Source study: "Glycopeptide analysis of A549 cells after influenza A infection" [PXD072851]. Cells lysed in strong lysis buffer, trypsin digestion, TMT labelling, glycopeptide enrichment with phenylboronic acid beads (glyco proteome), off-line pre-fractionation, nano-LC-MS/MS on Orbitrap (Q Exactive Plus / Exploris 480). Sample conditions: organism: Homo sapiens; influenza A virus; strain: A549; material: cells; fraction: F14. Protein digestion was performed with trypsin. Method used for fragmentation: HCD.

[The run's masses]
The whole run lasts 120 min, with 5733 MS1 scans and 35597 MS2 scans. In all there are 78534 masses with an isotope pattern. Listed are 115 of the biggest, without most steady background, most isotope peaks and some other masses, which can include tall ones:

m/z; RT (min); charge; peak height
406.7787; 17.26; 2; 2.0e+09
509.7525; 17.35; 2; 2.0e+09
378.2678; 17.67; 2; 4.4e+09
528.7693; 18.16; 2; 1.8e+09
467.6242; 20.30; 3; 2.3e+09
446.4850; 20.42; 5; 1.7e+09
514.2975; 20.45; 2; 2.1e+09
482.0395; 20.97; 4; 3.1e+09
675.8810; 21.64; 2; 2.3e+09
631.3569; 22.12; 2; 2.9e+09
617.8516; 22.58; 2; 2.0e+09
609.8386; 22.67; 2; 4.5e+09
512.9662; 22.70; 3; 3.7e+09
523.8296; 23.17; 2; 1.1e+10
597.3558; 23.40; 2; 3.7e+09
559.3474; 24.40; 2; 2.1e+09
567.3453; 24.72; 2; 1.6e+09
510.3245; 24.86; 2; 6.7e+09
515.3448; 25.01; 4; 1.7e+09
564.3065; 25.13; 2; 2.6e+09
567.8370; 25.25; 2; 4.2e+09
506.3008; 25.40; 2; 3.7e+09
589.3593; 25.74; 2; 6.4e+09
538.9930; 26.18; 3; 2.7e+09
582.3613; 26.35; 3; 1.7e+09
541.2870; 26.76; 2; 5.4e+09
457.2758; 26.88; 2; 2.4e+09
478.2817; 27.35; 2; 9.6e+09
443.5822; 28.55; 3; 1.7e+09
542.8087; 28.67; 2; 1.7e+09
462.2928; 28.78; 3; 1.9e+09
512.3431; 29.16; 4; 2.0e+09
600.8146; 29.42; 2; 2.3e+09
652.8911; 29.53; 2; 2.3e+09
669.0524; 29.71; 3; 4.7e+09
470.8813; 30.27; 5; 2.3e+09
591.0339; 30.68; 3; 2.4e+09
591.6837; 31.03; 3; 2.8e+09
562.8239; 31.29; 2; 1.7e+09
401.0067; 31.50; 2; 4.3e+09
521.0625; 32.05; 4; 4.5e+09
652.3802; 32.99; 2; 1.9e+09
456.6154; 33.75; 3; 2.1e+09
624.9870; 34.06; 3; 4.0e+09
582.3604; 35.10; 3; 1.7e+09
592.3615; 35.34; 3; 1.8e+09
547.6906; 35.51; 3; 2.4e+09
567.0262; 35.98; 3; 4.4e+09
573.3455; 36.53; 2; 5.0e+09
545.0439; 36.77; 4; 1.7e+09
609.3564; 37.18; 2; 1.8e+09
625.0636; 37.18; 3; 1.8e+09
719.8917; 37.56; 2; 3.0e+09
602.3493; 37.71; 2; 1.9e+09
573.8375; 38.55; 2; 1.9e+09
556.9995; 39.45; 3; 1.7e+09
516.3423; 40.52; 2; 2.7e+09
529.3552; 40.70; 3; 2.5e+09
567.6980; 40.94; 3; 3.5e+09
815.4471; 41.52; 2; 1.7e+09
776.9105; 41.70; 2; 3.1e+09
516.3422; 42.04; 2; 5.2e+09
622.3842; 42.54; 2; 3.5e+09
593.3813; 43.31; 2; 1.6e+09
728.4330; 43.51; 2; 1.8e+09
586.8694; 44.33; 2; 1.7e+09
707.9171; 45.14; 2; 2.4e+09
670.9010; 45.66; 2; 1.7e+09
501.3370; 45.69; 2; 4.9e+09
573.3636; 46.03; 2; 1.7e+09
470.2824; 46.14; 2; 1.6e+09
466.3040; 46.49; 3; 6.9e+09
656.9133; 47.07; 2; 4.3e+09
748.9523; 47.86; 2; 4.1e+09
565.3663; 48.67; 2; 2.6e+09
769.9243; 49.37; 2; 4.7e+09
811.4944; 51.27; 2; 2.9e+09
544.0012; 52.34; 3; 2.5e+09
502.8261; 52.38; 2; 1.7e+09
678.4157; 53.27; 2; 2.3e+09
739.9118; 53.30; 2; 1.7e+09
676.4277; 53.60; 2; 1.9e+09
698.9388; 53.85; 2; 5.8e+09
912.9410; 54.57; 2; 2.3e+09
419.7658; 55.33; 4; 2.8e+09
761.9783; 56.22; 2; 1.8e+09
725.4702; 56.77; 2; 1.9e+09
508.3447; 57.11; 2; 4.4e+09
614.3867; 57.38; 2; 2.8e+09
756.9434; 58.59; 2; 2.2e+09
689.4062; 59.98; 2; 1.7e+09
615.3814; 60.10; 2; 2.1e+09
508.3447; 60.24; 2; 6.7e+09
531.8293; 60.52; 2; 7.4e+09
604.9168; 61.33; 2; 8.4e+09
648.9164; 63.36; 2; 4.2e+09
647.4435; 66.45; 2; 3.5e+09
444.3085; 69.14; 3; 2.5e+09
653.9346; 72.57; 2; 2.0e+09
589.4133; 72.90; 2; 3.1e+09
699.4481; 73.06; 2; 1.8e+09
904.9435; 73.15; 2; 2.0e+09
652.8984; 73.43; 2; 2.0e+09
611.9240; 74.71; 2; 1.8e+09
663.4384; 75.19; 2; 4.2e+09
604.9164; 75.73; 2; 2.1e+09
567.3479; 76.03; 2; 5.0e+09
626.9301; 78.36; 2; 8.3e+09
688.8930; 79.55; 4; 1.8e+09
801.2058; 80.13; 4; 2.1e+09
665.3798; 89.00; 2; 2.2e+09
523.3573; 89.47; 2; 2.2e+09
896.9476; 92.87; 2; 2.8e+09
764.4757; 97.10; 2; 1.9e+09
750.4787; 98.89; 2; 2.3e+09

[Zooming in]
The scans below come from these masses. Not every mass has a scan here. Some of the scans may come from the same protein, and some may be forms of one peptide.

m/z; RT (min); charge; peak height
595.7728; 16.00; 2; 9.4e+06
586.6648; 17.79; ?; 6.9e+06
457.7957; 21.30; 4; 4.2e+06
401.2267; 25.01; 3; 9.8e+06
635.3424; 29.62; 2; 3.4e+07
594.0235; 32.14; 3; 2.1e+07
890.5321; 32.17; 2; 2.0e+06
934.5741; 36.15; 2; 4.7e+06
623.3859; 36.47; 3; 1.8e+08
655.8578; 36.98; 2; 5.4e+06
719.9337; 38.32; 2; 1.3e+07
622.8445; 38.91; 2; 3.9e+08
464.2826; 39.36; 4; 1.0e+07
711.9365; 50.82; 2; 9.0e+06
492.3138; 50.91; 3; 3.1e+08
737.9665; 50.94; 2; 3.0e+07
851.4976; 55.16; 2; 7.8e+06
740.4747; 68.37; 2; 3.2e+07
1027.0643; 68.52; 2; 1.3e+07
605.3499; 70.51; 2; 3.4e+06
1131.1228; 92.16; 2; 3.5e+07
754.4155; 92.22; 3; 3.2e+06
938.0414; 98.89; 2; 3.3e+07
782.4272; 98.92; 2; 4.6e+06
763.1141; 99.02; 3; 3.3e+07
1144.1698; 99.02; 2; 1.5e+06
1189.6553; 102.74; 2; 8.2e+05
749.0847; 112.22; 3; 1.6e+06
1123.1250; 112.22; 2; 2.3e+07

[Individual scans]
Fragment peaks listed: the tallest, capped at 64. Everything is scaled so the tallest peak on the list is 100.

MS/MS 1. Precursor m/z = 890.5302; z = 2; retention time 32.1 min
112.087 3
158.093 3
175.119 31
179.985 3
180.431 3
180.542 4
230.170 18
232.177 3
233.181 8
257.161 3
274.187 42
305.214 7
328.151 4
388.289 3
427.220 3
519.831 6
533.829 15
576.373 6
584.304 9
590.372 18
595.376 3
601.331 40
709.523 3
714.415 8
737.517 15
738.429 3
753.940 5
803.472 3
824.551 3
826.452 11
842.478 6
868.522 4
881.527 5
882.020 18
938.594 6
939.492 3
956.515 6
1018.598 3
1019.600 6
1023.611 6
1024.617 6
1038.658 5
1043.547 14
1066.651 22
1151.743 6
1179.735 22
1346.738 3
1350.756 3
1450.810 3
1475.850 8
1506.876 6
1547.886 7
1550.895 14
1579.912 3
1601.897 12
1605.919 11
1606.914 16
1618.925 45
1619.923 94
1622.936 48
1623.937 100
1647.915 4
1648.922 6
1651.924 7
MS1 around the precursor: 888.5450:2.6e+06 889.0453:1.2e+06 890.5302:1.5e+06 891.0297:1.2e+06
Rank 1: (+304.21)-K(+304.21)SNQIPTEVR, 99%
What each peak is:
175.12 y1 +R
274.19 y2 +V
601.33 y5 +PTE
714.42 y6 +I
842.48 y7 +Q
956.52 y8 +N
1043.55 y9 +S
737.52 b1 +(+304.21)-K(+304.21)
824.55 b2 +S
938.59 b3 +N
1066.65 b4 +Q
1179.74 b5 +I
590.37 b5(2+)
1506.88 b8 +PTE
753.94 b8(2+)
803.47 b9(2+) +V
158.09 y1-17
257.16 y2-17
584.30 y5-17
939.49 y8-17
709.52 a1
1038.66 a4
1151.74 a5
881.53 prec-18(2+)
882.02 prec-17(2+)
328.15 PTE internal
427.22 PTEV internal
112.09 imm R-17
305.21 tag ion

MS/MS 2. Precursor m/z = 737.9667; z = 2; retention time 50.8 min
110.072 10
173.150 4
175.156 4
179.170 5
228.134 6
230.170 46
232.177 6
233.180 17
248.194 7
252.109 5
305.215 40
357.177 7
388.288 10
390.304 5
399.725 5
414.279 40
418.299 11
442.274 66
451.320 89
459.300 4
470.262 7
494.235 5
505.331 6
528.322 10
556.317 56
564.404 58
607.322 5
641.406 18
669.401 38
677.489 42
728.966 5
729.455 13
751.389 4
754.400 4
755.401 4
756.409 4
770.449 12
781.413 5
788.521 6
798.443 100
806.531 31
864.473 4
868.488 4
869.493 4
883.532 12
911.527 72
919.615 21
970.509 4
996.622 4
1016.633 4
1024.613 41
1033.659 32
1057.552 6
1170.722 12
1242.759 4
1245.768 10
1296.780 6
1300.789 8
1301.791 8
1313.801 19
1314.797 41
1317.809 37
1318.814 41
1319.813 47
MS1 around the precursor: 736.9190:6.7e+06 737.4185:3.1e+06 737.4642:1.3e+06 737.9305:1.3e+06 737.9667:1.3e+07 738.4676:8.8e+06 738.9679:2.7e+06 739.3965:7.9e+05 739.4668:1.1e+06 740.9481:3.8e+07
Rank 1: (+304.21)-HNLEIIK(+304.21), 99%
What each peak is:
451.32 y1 +K(+304.21)
564.40 y2 +I
677.49 y3 +I
806.53 y4 +E
919.62 y5 +L
1033.66 y6 +N
442.27 b1 +(+304.21)-H
556.32 b2 +N
669.40 b3 +L
798.44 b4 +E
399.73 b4(2+)
911.53 b5 +I
1024.61 b6 +I
788.52 y4-18
1016.63 y6-17
781.41 b4-17
414.28 a1
528.32 a2
641.41 a3
770.45 a4
883.53 a5
996.62 a6
728.97 prec-18(2+)
729.46 prec-17(2+)
228.13 NL internal
357.18 NLE internal
470.26 NLEI internal
110.07 imm H
305.22 tag ion

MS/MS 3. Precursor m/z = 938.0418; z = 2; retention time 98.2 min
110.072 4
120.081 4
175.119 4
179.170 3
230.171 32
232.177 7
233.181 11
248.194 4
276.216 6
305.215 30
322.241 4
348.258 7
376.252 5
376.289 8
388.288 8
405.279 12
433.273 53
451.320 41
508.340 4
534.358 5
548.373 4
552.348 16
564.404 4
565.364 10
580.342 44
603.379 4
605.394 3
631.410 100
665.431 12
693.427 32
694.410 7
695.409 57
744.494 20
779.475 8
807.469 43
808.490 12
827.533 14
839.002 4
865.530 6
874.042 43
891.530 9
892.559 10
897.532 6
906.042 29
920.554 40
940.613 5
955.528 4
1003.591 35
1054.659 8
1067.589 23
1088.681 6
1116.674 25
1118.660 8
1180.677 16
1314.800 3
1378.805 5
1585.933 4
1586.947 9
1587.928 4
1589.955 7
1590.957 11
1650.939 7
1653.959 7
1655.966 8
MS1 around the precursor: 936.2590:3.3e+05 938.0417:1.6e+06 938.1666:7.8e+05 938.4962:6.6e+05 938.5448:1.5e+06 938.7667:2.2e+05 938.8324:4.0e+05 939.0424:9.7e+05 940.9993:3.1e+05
Rank 1: (+304.21)-QFINLM(+15.99)LPM(+15.99)K(+304.21), 99%
What each peak is:
451.32 y1 +K(+304.21)
695.41 y3 +PM(+15.99)
808.49 y4 +L
955.53 y5 +M(+15.99)
433.27 b1 +(+304.21)-Q
580.34 b2 +F
693.43 b3 +I
807.47 b4 +N
920.55 b5 +L
1067.59 b6 +M(+15.99)
1180.68 b7 +L
534.36 y2-64
631.41 y3-64
744.49 y4-64
891.53 y5-64
1118.66 y7-64
1378.81 y9-64
1003.59 b6-64
1116.67 b7-64
405.28 a1
552.35 a2
665.43 a3
779.48 a4
892.56 a5
906.04 prec-64(2+)
120.08 imm F
305.22 tag ion

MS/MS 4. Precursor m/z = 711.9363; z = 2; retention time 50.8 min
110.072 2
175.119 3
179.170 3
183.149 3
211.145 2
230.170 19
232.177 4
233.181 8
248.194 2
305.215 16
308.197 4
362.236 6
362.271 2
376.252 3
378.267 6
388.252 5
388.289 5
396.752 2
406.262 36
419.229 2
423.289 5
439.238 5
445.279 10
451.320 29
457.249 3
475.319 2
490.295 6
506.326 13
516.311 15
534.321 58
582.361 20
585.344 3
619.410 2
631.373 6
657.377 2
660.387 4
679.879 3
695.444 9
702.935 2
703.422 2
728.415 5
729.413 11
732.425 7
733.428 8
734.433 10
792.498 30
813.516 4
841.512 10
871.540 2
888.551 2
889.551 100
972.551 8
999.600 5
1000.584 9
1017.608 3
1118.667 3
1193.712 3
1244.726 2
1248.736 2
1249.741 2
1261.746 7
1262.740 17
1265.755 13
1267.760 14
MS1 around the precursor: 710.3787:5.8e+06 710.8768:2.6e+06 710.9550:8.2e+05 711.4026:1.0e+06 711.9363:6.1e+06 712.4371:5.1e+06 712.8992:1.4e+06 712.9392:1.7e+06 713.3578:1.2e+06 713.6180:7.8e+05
Rank 1: (+304.21)-TQPPLMK(+304.21), 99%
What each peak is:
451.32 y1 +K(+304.21)
582.36 y2 +M
695.44 y3 +L
792.50 y4 +P
396.75 y4(2+)
889.55 y5 +P
445.28 y5(2+)
1017.61 y6 +Q
406.26 b1 +(+304.21)-T
534.32 b2 +Q
631.37 b3 +P
841.51 b5 +PL
972.55 b6 +M
1000.58 y6-17
516.31 b2-18
378.27 a1
506.33 a2
813.52 a5
702.94 prec-18(2+)
703.42 prec-17(2+)
183.15 PL-28 internal
211.15 PL internal
308.20 PPL internal
439.24 PPLM internal
305.22 tag ion

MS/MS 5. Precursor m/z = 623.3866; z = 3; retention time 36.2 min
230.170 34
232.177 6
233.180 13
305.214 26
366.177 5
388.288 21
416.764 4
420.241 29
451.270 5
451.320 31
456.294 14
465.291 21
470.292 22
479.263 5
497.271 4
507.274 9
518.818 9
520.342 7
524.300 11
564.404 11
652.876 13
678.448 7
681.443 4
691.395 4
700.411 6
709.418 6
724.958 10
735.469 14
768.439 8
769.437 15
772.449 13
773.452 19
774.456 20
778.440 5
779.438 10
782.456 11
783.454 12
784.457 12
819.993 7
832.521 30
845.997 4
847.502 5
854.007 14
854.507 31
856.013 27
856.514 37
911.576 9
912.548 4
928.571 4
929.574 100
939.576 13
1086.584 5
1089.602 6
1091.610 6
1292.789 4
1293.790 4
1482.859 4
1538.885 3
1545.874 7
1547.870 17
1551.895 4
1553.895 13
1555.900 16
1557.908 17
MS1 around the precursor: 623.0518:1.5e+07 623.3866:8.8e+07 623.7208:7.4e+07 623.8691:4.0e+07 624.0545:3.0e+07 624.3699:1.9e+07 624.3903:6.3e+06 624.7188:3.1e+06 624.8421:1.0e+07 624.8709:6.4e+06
Rank 1: (+304.21)-DSK(+304.21)PPGNLK(+304.21), 99%
What each peak is:
451.32 y1 +K(+304.21)
564.40 y2 +L
678.45 y3 +N
735.47 y4 +G
832.52 y5 +P
416.76 y5(2+)
929.57 y6 +P
465.29 y6(2+)
681.44 y7(2+) +K(+304.21)
724.96 y8(2+) +S
420.24 b1 +(+304.21)-D
507.27 b2 +S
939.58 b3 +K(+304.21)
470.29 b3(2+)
518.82 b4(2+) +P
652.88 b7(2+) +PGN
709.42 b8(2+) +L
912.55 y6-17
700.41 b8-18(2+)
911.58 a3
366.18 PPGN internal
479.26 PPGNL internal
520.34 SK(+304.21) internal
305.21 tag ion

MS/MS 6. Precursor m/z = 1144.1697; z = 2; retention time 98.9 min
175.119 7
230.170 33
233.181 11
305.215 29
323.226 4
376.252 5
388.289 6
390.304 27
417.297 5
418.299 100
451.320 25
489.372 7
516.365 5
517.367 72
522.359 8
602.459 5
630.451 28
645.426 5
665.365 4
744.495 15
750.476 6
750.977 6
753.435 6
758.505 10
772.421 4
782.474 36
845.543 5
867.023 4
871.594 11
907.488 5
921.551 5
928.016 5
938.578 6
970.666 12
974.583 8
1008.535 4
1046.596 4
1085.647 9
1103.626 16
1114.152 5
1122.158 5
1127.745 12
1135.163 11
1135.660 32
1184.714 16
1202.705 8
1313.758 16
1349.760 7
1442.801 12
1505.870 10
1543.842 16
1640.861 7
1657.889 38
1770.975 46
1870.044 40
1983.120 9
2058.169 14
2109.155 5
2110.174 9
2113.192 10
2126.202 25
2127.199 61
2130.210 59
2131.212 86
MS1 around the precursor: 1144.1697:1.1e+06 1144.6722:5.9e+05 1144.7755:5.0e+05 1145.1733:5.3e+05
Rank 1: (+304.21)-LVINTEEVFRPYAK(+304.21), 99%
What each peak is:
451.32 y1 +K(+304.21)
522.36 y2 +A
782.47 y4 +PY
938.58 y5 +R
1085.65 y6 +F
1184.71 y7 +V
1313.76 y8 +E
1442.80 y9 +E
1543.84 y10 +T
772.42 y10(2+)
1657.89 y11 +N
1770.98 y12 +I
1870.04 y13 +V
418.30 b1 +(+304.21)-L
517.37 b2 +V
630.45 b3 +I
744.50 b4 +N
845.54 b5 +T
974.58 b6 +E
1103.63 b7 +E
1202.71 b8 +V
1349.76 b9 +F
1505.87 b10 +R
753.44 b10(2+)
921.55 y5-17
1640.86 y11-17
390.30 a1
489.37 a2
602.46 a3
1135.16 prec-18(2+)
1135.66 prec-17(2+)
305.22 tag ion

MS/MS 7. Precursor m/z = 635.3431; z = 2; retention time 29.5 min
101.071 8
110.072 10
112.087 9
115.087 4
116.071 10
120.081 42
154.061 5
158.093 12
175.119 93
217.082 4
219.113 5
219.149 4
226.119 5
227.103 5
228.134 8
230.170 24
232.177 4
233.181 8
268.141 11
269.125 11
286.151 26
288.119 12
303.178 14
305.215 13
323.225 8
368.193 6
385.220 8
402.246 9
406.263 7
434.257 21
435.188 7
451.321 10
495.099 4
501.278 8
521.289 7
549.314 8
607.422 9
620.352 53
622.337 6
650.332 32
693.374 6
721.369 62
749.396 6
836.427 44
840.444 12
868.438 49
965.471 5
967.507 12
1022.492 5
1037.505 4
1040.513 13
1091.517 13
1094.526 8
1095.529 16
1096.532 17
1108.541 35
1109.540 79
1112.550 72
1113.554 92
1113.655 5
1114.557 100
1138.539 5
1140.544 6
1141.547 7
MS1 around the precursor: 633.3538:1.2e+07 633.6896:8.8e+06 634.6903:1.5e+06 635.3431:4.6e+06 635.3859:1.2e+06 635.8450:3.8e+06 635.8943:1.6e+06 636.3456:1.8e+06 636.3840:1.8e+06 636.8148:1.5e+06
Rank 1: (+304.21)-ESEAFVQR, 99%
What each peak is:
175.12 y1 +R
303.18 y2 +Q
402.25 y3 +V
549.31 y4 +F
620.35 y5 +A
749.40 y6 +E
836.43 y7 +S
434.26 b1 +(+304.21)-E
521.29 b2 +S
650.33 b3 +E
721.37 b4 +A
868.44 b5 +F
967.51 b6 +V
158.09 y1-17
286.15 y2-17
385.22 y3-17
406.26 a1
622.34 a3
693.37 a4
840.44 a5
217.08 SE internal
219.11 AF internal
228.13 VQ internal
288.12 SEA internal
435.19 SEAF internal
101.07 imm Q
112.09 imm R-17
120.08 imm F
305.22 tag ion

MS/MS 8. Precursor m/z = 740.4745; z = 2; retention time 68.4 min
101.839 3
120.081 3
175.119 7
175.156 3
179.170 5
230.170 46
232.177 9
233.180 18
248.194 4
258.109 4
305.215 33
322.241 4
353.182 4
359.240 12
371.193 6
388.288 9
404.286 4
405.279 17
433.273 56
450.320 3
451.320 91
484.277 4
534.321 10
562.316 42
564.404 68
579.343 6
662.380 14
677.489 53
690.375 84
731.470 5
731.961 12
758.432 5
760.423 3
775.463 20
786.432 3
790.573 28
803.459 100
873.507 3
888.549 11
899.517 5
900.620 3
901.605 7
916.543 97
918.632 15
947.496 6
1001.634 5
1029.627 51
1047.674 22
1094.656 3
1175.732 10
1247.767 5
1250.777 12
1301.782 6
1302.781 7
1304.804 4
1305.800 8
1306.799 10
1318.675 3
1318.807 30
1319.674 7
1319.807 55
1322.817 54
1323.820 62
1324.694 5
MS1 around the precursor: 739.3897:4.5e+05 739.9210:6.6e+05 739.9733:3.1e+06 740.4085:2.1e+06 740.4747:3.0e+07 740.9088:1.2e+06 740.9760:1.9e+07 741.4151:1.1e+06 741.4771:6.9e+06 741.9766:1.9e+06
Rank 1: (+304.21)-QEQLLLK(+304.21), 99%
What each peak is:
451.32 y1 +K(+304.21)
564.40 y2 +L
677.49 y3 +L
790.57 y4 +L
918.63 y5 +Q
1047.67 y6 +E
433.27 b1 +(+304.21)-Q
562.32 b2 +E
690.38 b3 +Q
803.46 b4 +L
916.54 b5 +L
1029.63 b6 +L
901.61 y5-17
786.43 b4-17
899.52 b5-17
405.28 a1
534.32 a2
662.38 a3
775.46 a4
888.55 a5
1001.63 a6
731.47 prec-18(2+)
731.96 prec-17(2+)
258.11 EQ internal
353.18 EQL-18 internal
371.19 EQL internal
484.28 EQLL internal
305.22 tag ion

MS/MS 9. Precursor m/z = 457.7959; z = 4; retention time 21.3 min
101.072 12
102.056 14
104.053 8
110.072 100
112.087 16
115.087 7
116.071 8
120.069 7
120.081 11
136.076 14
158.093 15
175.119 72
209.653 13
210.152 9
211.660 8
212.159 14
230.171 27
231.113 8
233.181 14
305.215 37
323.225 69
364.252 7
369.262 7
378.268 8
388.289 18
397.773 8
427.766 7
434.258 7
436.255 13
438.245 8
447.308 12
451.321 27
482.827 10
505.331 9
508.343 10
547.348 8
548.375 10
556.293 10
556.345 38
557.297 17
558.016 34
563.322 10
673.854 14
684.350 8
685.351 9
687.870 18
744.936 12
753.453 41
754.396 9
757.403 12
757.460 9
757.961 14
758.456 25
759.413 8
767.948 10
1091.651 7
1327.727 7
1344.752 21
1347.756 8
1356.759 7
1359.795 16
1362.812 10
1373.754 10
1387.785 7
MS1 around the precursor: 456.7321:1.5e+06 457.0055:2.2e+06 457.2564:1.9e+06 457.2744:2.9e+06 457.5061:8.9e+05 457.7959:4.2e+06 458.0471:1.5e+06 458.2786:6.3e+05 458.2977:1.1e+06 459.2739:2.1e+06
Rank 1: (+304.21)-K(+304.21)GVAEQK(+304.21)R, 90%
What each peak is:
175.12 y1 +R
1091.65 y7
369.26 b1(2+) +(+304.21)-K(+304.21)
397.77 b2(2+) +G
447.31 b3(2+) +V
482.83 b4(2+) +A
547.35 b5(2+) +E
158.09 y1-17
101.07 imm Q
102.06 imm E
112.09 imm R-17
305.22 tag ion

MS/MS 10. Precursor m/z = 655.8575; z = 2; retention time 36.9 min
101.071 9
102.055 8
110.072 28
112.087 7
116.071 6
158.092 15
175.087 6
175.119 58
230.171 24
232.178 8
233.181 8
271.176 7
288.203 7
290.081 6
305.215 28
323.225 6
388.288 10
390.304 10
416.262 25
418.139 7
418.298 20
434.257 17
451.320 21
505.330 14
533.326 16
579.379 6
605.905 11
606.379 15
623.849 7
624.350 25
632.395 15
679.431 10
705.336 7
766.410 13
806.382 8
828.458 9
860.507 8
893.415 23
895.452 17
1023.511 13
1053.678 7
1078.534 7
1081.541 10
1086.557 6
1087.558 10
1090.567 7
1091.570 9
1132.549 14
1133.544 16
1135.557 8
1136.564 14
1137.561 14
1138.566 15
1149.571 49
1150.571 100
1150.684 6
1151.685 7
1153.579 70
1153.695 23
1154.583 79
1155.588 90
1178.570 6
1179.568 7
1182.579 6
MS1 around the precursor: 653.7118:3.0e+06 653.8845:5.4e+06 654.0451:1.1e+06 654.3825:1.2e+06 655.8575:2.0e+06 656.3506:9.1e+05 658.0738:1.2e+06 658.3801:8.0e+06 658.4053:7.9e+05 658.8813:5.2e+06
Rank 1: (+304.21)-LSTC(+57.02)EQLR, 99%
What each peak is:
175.12 y1 +R
288.20 y2 +L
416.26 y3 +Q
705.34 y5 +C(+57.02)E
806.38 y6 +T
893.42 y7 +S
418.30 b1 +(+304.21)-L
505.33 b2 +S
606.38 b3 +T
766.41 b4 +C(+57.02)
895.45 b5 +E
1023.51 b6 +Q
158.09 y1-17
271.18 y2-17
390.30 a1
418.14 C(+57.02)EQ internal
101.07 imm Q
102.06 imm E
112.09 imm R-17
305.22 tag ion

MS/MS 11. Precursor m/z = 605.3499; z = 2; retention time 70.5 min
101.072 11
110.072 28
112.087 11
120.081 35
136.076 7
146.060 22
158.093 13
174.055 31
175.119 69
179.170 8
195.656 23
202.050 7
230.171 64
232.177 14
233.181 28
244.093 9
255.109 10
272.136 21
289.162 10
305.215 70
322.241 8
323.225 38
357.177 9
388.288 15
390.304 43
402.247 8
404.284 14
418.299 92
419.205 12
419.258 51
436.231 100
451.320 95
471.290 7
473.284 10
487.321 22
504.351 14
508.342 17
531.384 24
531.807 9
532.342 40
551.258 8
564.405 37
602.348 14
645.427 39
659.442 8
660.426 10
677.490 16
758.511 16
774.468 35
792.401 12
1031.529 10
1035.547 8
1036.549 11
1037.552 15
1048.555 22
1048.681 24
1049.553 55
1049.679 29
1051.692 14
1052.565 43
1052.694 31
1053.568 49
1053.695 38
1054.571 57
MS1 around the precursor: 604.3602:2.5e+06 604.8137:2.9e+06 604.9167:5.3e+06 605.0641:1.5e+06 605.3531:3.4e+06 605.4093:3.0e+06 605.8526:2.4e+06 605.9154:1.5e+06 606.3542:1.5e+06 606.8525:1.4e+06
Rank 1: (+304.21)-LLQDFNR, 99%
What each peak is:
175.12 y1 +R
289.16 y2 +N
436.23 y3 +F
551.26 y4 +D
792.40 y6 +LQ
418.30 b1 +(+304.21)-L
531.38 b2 +L
659.44 b3 +Q
774.47 b4 +D
158.09 y1-17
272.14 y2-17
419.21 y3-17
390.30 a1
357.18 LQD internal
101.07 imm Q
112.09 imm R-17
120.08 imm F
305.22 tag ion

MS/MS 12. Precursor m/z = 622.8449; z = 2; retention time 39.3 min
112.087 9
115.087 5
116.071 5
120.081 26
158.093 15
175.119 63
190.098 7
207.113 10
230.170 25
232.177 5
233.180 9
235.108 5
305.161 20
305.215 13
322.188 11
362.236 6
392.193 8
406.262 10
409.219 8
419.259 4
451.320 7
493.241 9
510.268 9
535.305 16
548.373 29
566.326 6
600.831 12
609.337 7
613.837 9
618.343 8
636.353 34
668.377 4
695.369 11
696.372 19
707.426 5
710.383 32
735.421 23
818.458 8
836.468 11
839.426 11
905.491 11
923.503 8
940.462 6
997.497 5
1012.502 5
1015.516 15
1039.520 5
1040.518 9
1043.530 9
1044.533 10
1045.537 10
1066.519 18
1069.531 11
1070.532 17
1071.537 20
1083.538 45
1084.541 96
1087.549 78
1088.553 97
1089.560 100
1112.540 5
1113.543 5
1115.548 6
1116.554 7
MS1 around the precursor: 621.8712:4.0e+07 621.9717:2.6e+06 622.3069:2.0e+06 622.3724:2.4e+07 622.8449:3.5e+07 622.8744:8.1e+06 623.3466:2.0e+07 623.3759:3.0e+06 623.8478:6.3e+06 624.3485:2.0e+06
Rank 1: (+304.21)-TETVTSFR, 99%
What each peak is:
175.12 y1 +R
322.19 y2 +F
409.22 y3 +S
510.27 y4 +T
609.34 y5 +V
710.38 y6 +T
839.43 y7 +E
406.26 b1 +(+304.21)-T
535.31 b2 +E
636.35 b3 +T
735.42 b4 +V
836.47 b5 +T
923.50 b6 +S
158.09 y1-17
305.16 y2-17
392.19 y3-17
493.24 y4-17
618.34 b3-18
818.46 b5-18
905.49 b6-18
707.43 a4
613.84 prec-18(2+)
112.09 imm R-17
120.08 imm F
305.22 tag ion

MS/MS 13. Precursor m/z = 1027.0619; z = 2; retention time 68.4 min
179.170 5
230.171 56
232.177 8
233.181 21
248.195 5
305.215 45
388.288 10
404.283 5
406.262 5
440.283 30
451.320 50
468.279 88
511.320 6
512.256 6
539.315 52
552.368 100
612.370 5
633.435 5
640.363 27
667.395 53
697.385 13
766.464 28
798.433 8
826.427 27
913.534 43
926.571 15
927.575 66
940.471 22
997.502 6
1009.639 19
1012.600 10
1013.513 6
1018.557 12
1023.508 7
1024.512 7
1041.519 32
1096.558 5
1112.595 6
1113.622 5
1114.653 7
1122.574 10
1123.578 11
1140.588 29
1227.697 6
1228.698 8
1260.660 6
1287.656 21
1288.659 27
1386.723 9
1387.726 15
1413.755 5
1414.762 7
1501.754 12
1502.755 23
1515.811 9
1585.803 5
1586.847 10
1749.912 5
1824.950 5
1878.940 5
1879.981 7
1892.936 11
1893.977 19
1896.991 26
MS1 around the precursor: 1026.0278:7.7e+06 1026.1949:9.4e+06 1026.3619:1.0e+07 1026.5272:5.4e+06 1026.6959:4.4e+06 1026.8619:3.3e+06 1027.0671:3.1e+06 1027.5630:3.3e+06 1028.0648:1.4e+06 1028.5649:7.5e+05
Rank 1: (+304.21)-YATGENTVFVDTK(+304.21), 99%
What each peak is:
451.32 y1 +K(+304.21)
552.37 y2 +T
667.40 y3 +D
766.46 y4 +V
913.53 y5 +F
1012.60 y6 +V
1227.70 y8 +NT
1413.76 y10 +GE
468.28 b1 +(+304.21)-Y
539.32 b2 +A
640.36 b3 +T
697.39 b4 +G
826.43 b5 +E
940.47 b6 +N
1041.52 b7 +T
1140.59 b8 +V
1287.66 b9 +F
1386.72 b10 +V
1501.75 b11 +D
1023.51 b7-18
1122.57 b8-18
440.28 a1
511.32 a2
612.37 a3
798.43 a5
1112.60 a8
305.22 tag ion
1024.51 b7-18 iso1
1123.58 b8-18 iso1
1228.70 y8 iso1
1288.66 b9 iso1
1387.73 b10 iso1
1414.76 y10 iso1

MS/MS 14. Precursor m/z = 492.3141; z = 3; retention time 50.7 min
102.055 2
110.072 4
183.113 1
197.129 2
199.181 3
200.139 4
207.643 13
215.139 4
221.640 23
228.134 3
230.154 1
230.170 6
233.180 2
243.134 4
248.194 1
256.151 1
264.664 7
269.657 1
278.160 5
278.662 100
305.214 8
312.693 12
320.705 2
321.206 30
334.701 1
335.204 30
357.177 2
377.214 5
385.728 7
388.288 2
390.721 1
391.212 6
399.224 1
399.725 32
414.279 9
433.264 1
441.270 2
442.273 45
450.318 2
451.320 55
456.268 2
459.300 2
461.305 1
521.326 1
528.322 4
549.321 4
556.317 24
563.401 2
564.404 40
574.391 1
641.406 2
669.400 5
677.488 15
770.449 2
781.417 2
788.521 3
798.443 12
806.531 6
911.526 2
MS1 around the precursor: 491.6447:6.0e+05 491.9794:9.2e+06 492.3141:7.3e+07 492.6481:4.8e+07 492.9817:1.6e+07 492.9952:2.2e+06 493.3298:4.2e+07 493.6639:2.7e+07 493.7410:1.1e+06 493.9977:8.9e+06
Same neutral mass as scan 2, in a different charge state and at about the same time. Recurring here: scan 2's b3, b4, b4(2+), b5, y1, y2, y3 and y4.
Rank 1: (+304.21)-HNLEIIK(+304.21), 99%
What each peak is:
451.32 y1 +K(+304.21)
564.40 y2 +I
677.49 y3 +I
806.53 y4 +E
442.27 b1 +(+304.21)-H
221.64 b1(2+)
556.32 b2 +N
278.66 b2(2+)
669.40 b3 +L
335.20 b3(2+)
798.44 b4 +E
399.73 b4(2+)
911.53 b5 +I
456.27 b5(2+)
788.52 y4-18
269.66 b2-18(2+)
781.42 b4-17
390.72 b4-18(2+)
391.21 b4-17(2+)
414.28 a1
528.32 a2
641.41 a3
770.45 a4
200.14 NL-28 internal
215.14 LE-28 internal
228.13 NL internal
243.13 LE internal
357.18 NLE internal
102.06 imm E
110.07 imm H
305.21 tag ion

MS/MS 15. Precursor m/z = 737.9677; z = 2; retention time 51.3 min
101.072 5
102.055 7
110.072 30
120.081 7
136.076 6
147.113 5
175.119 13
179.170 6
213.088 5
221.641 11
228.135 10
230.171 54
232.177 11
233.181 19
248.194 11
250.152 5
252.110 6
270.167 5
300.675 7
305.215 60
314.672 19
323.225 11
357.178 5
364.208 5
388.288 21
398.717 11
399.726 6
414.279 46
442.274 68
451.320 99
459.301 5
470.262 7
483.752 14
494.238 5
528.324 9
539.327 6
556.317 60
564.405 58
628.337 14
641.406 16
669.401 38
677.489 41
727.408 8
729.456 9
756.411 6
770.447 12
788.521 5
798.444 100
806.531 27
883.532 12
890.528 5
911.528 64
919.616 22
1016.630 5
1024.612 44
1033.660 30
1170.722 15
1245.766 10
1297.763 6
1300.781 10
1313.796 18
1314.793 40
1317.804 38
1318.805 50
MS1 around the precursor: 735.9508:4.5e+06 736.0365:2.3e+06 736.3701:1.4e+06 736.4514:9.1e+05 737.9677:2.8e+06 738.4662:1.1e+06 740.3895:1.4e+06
The same neutral mass as scan 14, in a different charge state. Shared peaks include scan 14's b3, b4, b4(2+), b5, y1, y2, y3 and y4.
Rank 1: (+304.21)-HNLEIIK(+304.21), 99%
What each peak is:
451.32 y1 +K(+304.21)
564.41 y2 +I
677.49 y3 +I
806.53 y4 +E
919.62 y5 +L
1033.66 y6 +N
442.27 b1 +(+304.21)-H
556.32 b2 +N
669.40 b3 +L
798.44 b4 +E
399.73 b4(2+)
911.53 b5 +I
1024.61 b6 +I
788.52 y4-18
1016.63 y6-17
414.28 a1
528.32 a2
641.41 a3
770.45 a4
883.53 a5
729.46 prec-17(2+)
228.14 NL internal
357.18 NLE internal
470.26 NLEI internal
102.06 imm E
110.07 imm H
305.22 tag ion

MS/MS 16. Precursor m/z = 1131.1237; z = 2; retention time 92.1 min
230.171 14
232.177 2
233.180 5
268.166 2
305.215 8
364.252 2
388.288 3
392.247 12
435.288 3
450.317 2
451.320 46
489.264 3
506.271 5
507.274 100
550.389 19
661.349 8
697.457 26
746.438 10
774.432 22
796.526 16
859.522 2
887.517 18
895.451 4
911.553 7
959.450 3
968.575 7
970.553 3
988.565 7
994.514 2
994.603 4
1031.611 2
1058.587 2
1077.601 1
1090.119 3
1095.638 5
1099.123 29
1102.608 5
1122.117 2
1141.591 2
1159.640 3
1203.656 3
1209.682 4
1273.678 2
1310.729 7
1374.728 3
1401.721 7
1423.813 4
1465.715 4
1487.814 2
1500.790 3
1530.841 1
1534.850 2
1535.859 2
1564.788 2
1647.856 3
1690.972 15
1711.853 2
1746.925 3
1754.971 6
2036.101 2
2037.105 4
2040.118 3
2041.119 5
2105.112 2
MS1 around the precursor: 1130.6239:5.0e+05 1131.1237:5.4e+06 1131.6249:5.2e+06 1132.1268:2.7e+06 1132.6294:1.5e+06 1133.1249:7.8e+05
Rank 1: (+304.21)-SDPGLLTNTM(+15.99)DVFVK(+304.21), 99%
What each peak is:
451.32 y1 +K(+304.21)
550.39 y2 +V
697.46 y3 +F
796.53 y4 +V
911.55 y5 +D
1058.59 y6 +M(+15.99)
1159.64 y7 +T
1273.68 y8 +N
1374.73 y9 +T
1487.81 y10 +L
1754.97 y13 +PGL
392.25 b1 +(+304.21)-S
507.27 b2 +D
661.35 b4 +PG
774.43 b5 +L
887.52 b6 +L
988.57 b7 +T
1102.61 b8 +N
1203.66 b9 +T
1465.72 b11 +M(+15.99)D
1564.79 b12 +V
1711.85 b13 +F
1095.64 y7-64
1209.68 y8-64
1310.73 y9-64
1423.81 y10-64
1690.97 y13-64
489.26 b2-18
970.55 b7-18
1401.72 b11-64
1500.79 b12-64
1647.86 b13-64
1746.93 b14-64
364.25 a1
746.44 a5
859.52 a6
1099.12 prec-64(2+)
1122.12 prec-18(2+)
268.17 PGL internal
305.22 tag ion

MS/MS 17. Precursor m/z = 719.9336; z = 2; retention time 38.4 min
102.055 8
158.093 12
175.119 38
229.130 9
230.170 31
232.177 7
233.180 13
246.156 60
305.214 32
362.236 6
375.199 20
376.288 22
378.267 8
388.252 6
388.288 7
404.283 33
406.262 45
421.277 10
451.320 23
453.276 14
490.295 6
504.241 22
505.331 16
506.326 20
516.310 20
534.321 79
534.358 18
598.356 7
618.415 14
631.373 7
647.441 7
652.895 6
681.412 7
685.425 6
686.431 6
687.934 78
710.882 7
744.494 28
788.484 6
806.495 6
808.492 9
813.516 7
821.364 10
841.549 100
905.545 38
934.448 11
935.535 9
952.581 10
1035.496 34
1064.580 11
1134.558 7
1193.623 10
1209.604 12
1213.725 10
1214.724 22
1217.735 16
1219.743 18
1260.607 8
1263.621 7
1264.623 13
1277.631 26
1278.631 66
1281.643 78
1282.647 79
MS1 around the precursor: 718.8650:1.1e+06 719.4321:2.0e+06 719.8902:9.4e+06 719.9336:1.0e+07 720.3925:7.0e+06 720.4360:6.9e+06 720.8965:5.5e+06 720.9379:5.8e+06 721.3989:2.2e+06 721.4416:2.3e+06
Compared with scan 4, this peptide measures about 15.99 Da heavier. Shared peaks include scan 4's b1, b2, b3 and y1. Moved by the same mass, divided by the ion's charge: that scan's y2 to 598.36, y4 to 808.49, y5 to 905.55, y5(2+) to 453.28.
Rank 1: (+304.21)-TQPPLM(+15.99)K(+304.21), 98%
What each peak is:
451.32 y1 +K(+304.21)
598.36 y2 +M(+15.99)
808.49 y4 +PL
905.55 y5 +P
453.28 y5(2+)
406.26 b1 +(+304.21)-T
534.32 b2 +Q
631.37 b3 +P
534.36 y2-64
647.44 y3-64
744.49 y4-64
841.55 y5-64
421.28 y5-64(2+)
516.31 b2-18
378.27 a1
506.33 a2
687.93 prec-64(2+)
305.21 tag ion
Probable second peptide in the scan: (+304.21)-VTLTSEEEAR/2 at m/z 719.89, with y1 175.12, y2 246.16, y3 375.20, y4 504.24, b2 505.33, b3 618.42, b5 806.50, y7 821.36, y8 934.45, b6 935.54, y9 1035.50, b7 1064.58, b8 1193.62

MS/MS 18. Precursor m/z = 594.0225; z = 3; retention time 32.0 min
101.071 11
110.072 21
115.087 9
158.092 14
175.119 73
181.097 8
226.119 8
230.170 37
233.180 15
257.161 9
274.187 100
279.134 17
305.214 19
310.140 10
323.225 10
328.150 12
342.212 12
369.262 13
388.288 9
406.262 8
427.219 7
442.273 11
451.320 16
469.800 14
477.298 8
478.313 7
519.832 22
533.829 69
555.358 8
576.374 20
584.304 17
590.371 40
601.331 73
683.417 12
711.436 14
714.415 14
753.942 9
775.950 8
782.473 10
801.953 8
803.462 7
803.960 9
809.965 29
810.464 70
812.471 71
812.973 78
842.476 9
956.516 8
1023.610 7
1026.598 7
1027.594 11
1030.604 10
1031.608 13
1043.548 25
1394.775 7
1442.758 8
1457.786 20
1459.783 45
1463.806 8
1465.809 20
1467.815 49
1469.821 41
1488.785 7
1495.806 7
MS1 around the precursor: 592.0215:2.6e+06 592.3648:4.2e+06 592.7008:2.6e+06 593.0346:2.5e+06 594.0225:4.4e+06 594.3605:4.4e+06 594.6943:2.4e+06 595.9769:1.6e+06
Same neutral mass as scan 1, in a different charge state and at about the same time. Recurring here: that scan's b8(2+), y1, y2, y5, y6, y7, y8 and y9.
Rank 1: (+304.21)-K(+304.21)SNQIPTEVR, 99%
What each peak is:
175.12 y1 +R
274.19 y2 +V
601.33 y5 +PTE
714.42 y6 +I
842.48 y7 +Q
956.52 y8 +N
1043.55 y9 +S
369.26 b1(2+) +(+304.21)-K(+304.21)
469.80 b3(2+) +SN
533.83 b4(2+) +Q
590.37 b5(2+) +I
753.94 b8(2+) +PTE
158.09 y1-17
257.16 y2-17
584.30 y5-17
310.14 PTE-18 internal
328.15 PTE internal
427.22 PTEV internal
101.07 imm Q
305.21 tag ion

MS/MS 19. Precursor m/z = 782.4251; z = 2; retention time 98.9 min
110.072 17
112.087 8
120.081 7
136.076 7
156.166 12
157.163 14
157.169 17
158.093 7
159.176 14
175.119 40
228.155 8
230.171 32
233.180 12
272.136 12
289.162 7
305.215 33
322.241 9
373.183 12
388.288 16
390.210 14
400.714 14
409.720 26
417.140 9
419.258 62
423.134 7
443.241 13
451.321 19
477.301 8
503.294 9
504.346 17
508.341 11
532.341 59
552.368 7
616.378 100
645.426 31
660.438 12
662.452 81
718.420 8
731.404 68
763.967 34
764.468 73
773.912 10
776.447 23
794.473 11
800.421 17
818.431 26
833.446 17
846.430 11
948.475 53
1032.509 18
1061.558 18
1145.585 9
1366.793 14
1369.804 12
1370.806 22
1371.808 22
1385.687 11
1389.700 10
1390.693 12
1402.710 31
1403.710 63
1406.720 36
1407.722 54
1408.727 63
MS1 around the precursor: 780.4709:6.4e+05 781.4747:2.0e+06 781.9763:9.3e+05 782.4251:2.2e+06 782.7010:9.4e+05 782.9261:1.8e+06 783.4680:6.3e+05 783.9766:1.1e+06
Rank 1: (+304.21)-NIWDDIITNR, 99%
What each peak is:
175.12 y1 +R
289.16 y2 +N
390.21 y3 +T
503.29 y4 +I
616.38 y5 +I
731.40 y6 +D
846.43 y7 +D
1032.51 y8 +W
1145.59 y9 +I
419.26 b1 +(+304.21)-N
532.34 b2 +I
718.42 b3 +W
833.45 b4 +D
948.48 b5 +D
1061.56 b6 +I
158.09 y1-17
272.14 y2-17
373.18 y3-17
504.35 a2
773.91 prec-17(2+)
417.14 WDD internal
112.09 imm R-17
305.22 tag ion

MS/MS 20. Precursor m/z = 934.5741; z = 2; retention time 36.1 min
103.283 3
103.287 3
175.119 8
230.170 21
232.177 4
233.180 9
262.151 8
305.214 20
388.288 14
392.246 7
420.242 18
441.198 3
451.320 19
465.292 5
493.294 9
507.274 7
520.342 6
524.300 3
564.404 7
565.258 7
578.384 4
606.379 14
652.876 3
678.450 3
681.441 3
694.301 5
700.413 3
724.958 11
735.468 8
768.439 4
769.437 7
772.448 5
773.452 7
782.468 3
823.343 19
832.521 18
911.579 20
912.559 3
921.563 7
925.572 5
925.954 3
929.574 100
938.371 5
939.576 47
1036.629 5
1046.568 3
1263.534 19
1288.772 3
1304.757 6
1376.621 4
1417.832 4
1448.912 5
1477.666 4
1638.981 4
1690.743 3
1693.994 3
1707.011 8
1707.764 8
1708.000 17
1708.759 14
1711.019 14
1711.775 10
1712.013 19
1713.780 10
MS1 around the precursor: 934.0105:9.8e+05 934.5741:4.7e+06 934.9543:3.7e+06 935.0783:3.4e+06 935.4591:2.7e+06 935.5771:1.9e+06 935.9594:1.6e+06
Same neutral mass as scan 5, at another charge and at about the same time. The peaks in common include that scan's y2, y3, y4, y5, y6, y6(2+), y7(2+) and y8(2+).
Rank 1: (+304.21)-DSK(+304.21)PPGNLK(+304.21), 99%
What each peak is:
451.32 y1 +K(+304.21)
564.40 y2 +L
678.45 y3 +N
735.47 y4 +G
832.52 y5 +P
929.57 y6 +P
465.29 y6(2+)
681.44 y7(2+) +K(+304.21)
1448.91 y8 +S
724.96 y8(2+)
420.24 b1 +(+304.21)-D
507.27 b2 +S
939.58 b3 +K(+304.21)
1036.63 b4 +P
1304.76 b7 +PGN
652.88 b7(2+)
1417.83 b8 +L
921.56 b3-18
700.41 b8-18(2+)
392.25 a1
911.58 a3
925.57 prec-18(2+)
520.34 SK(+304.21) internal
305.21 tag ion

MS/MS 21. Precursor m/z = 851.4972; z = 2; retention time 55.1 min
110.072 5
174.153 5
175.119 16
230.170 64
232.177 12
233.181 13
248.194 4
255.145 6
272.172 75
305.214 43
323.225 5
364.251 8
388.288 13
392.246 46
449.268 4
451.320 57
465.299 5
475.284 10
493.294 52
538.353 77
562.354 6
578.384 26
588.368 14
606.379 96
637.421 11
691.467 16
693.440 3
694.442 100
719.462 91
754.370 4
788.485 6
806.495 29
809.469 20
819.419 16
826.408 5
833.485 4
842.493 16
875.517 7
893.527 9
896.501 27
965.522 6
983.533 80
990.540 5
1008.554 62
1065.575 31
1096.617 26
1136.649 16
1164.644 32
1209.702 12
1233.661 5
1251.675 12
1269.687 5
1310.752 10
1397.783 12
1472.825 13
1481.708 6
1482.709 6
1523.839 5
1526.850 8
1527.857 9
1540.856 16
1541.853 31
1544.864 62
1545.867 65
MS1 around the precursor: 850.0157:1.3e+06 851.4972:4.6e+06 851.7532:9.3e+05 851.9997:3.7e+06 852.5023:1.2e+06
Rank 1: (+304.21)-STLISSDGVSK(+304.21), 99%
What each peak is:
451.32 y1 +K(+304.21)
538.35 y2 +S
637.42 y3 +V
694.44 y4 +G
809.47 y5 +D
896.50 y6 +S
983.53 y7 +S
1096.62 y8 +I
1209.70 y9 +L
1310.75 y10 +T
392.25 b1 +(+304.21)-S
493.29 b2 +T
606.38 b3 +L
719.46 b4 +I
806.50 b5 +S
893.53 b6 +S
1008.55 b7 +D
1065.58 b8 +G
1164.64 b9 +V
1251.68 b10 +S
965.52 y7-18
475.28 b2-18
588.37 b3-18
788.49 b5-18
875.52 b6-18
990.54 b7-18
1233.66 b10-18
364.25 a1
465.30 a2
578.38 a3
691.47 a4
1136.65 a9
842.49 prec-18(2+)
305.21 tag ion

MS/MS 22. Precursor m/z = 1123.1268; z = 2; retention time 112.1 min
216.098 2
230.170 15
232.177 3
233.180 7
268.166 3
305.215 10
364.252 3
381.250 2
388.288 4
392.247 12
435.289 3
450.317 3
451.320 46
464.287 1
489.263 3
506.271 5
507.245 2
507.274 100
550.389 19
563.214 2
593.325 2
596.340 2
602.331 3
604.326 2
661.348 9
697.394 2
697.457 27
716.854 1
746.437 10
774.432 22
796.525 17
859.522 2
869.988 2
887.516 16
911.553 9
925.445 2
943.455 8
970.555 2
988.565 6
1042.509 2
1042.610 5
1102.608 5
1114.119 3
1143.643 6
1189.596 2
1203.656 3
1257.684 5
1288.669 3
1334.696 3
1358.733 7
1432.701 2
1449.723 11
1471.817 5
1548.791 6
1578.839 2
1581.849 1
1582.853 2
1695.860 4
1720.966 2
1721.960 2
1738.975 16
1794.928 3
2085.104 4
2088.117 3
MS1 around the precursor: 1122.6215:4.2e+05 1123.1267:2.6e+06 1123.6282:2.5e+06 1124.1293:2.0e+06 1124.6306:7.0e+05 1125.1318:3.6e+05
Relative to scan 16, the neutral mass is about 15.99 Da lighter. Shared peaks include scan 16's b7, b8, b9, y1, y2, y3, y4 and y5. Shifted by that mass: that scan's b11 to 1449.72, b12 to 1548.79, b13 to 1695.86, y7 to 1143.64, y8 to 1257.68.
Rank 1: (+304.21)-SDPGLLTNTMDVFVK(+304.21), 99%
What each peak is:
451.32 y1 +K(+304.21)
550.39 y2 +V
697.46 y3 +F
796.53 y4 +V
911.55 y5 +D
1143.64 y7 +TM
1257.68 y8 +N
1358.73 y9 +T
1471.82 y10 +L
1738.98 y13 +PGL
869.99 y13(2+)
392.25 b1 +(+304.21)-S
507.27 b2 +D
604.33 b3 +P
661.35 b4 +G
774.43 b5 +L
887.52 b6 +L
988.57 b7 +T
1102.61 b8 +N
1203.66 b9 +T
1334.70 b10 +M
1449.72 b11 +D
1548.79 b12 +V
1695.86 b13 +F
1794.93 b14 +V
1720.97 y13-18
1721.96 y13-17
489.26 b2-18
970.56 b7-18
1432.70 b11-17
364.25 a1
746.44 a5
859.52 a6
1114.12 prec-18(2+)
216.10 TN internal
268.17 PGL internal
381.25 PGLL internal
596.34 PGLLTN internal
305.22 tag ion

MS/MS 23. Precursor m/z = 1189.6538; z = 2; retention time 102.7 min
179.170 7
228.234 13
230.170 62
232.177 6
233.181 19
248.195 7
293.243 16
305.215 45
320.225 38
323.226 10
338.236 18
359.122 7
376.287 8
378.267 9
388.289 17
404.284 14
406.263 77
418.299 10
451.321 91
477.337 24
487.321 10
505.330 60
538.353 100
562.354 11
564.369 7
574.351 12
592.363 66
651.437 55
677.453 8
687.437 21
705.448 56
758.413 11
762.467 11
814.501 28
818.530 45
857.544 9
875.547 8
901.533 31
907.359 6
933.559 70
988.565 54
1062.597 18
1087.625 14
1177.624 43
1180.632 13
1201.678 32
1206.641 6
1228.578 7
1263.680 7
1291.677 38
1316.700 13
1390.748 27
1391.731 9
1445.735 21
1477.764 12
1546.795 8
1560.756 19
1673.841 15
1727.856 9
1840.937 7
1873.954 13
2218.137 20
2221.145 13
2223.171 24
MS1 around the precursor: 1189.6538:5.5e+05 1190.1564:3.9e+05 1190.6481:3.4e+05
Rank 1: (+304.21)-TVSLLDEN(+0.98)NVSSYLSK(+304.21), 98%
What each peak is:
451.32 y1 +K(+304.21)
538.35 y2 +S
651.44 y3 +L
814.50 y4 +Y
901.53 y5 +S
988.57 y6 +S
1087.63 y7 +V
1201.68 y8 +N
1316.70 y9 +N(+0.98)
1445.74 y10 +E
1560.76 y11 +D
1673.84 y12 +L
1873.95 y14 +SL
406.26 b1 +(+304.21)-T
505.33 b2 +V
592.36 b3 +S
705.45 b4 +L
818.53 b5 +L
933.56 b6 +D
1062.60 b7 +E
1177.62 b8 +N(+0.98)
1291.68 b9 +N
1390.75 b10 +V
1477.76 b11 +S
1727.86 b13 +SY
1840.94 b14 +L
487.32 b2-18
574.35 b3-18
687.44 b4-18
1546.80 b12-18
378.27 a1
477.34 a2
564.37 a3
677.45 a4
1263.68 a9
1180.63 prec-18(2+)
359.12 EN(+0.98)N internal
305.22 tag ion

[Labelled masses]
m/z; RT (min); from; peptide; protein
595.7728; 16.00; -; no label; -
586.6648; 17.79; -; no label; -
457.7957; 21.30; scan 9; (+304.21)-K(+304.21)GVAEQK(+304.21)R; PRKDC
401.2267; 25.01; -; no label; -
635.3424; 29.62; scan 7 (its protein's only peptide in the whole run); (+304.21)-ESEAFVQR; TIMM29 (rests on one peptide)
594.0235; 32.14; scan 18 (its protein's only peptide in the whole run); (+304.21)-K(+304.21)SNQIPTEVR; FUNDC2 (rests on one peptide)
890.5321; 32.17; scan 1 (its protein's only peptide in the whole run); (+304.21)-K(+304.21)SNQIPTEVR; FUNDC2 (rests on one peptide)
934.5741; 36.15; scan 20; (+304.21)-DSK(+304.21)PPGNLK(+304.21); PRKDC
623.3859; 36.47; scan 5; (+304.21)-DSK(+304.21)PPGNLK(+304.21); PRKDC
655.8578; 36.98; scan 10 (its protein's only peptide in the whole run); (+304.21)-LSTC(+57.02)EQLR; PIGQ (rests on one peptide)
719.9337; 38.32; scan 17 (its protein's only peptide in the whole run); (+304.21)-TQPPLM(+15.99)K(+304.21); ACTR10 (rests on one peptide)
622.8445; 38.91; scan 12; (+304.21)-TETVTSFR; PRKDC
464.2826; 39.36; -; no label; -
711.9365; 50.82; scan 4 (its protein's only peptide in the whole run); (+304.21)-TQPPLMK(+304.21); ACTR10 (rests on one peptide)
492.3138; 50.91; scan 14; (+304.21)-HNLEIIK(+304.21); PRKDC
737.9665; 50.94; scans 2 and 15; (+304.21)-HNLEIIK(+304.21); PRKDC
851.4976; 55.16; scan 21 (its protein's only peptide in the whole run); (+304.21)-STLISSDGVSK(+304.21); FGD6 (rests on one peptide)
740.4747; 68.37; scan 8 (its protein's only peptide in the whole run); (+304.21)-QEQLLLK(+304.21); STAT1 (rests on one peptide)
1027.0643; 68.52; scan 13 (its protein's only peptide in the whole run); (+304.21)-YATGENTVFVDTK(+304.21); OSBPL9 (rests on one peptide)
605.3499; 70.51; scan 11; (+304.21)-LLQDFNR; PRKDC
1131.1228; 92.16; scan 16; (+304.21)-SDPGLLTNTM(+15.99)DVFVK(+304.21); PRKDC
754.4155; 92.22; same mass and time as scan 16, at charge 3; (+304.21)-SDPGLLTNTM(+15.99)DVFVK(+304.21); PRKDC
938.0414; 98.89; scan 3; (+304.21)-QFINLM(+15.99)LPM(+15.99)K(+304.21); PRKDC
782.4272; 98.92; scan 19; (+304.21)-NIWDDIITNR; PRKDC
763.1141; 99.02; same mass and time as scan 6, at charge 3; (+304.21)-LVINTEEVFRPYAK(+304.21); PRKDC
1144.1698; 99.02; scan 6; (+304.21)-LVINTEEVFRPYAK(+304.21); PRKDC
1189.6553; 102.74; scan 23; (+304.21)-TVSLLDEN(+0.98)NVSSYLSK(+304.21); PRKDC
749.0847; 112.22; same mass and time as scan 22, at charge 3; (+304.21)-SDPGLLTNTMDVFVK(+304.21); PRKDC
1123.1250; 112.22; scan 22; (+304.21)-SDPGLLTNTMDVFVK(+304.21); PRKDC

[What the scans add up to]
- Scans 2, 3, 5, 6, 9, 11, 12, 14, 15, 16, 19, 20, 22 and 23: 10 peptides of DNA-dependent protein kinase catalytic subunit (PRKDC, P78527). These scans cover residues 2149-2162, 2233-2239, 2746-2753, 2836-2842, 3177-3186, 3303-3318, 3673-3681, 3865-3872, 3966-3975 and 3993-4007 of its 4128 residues.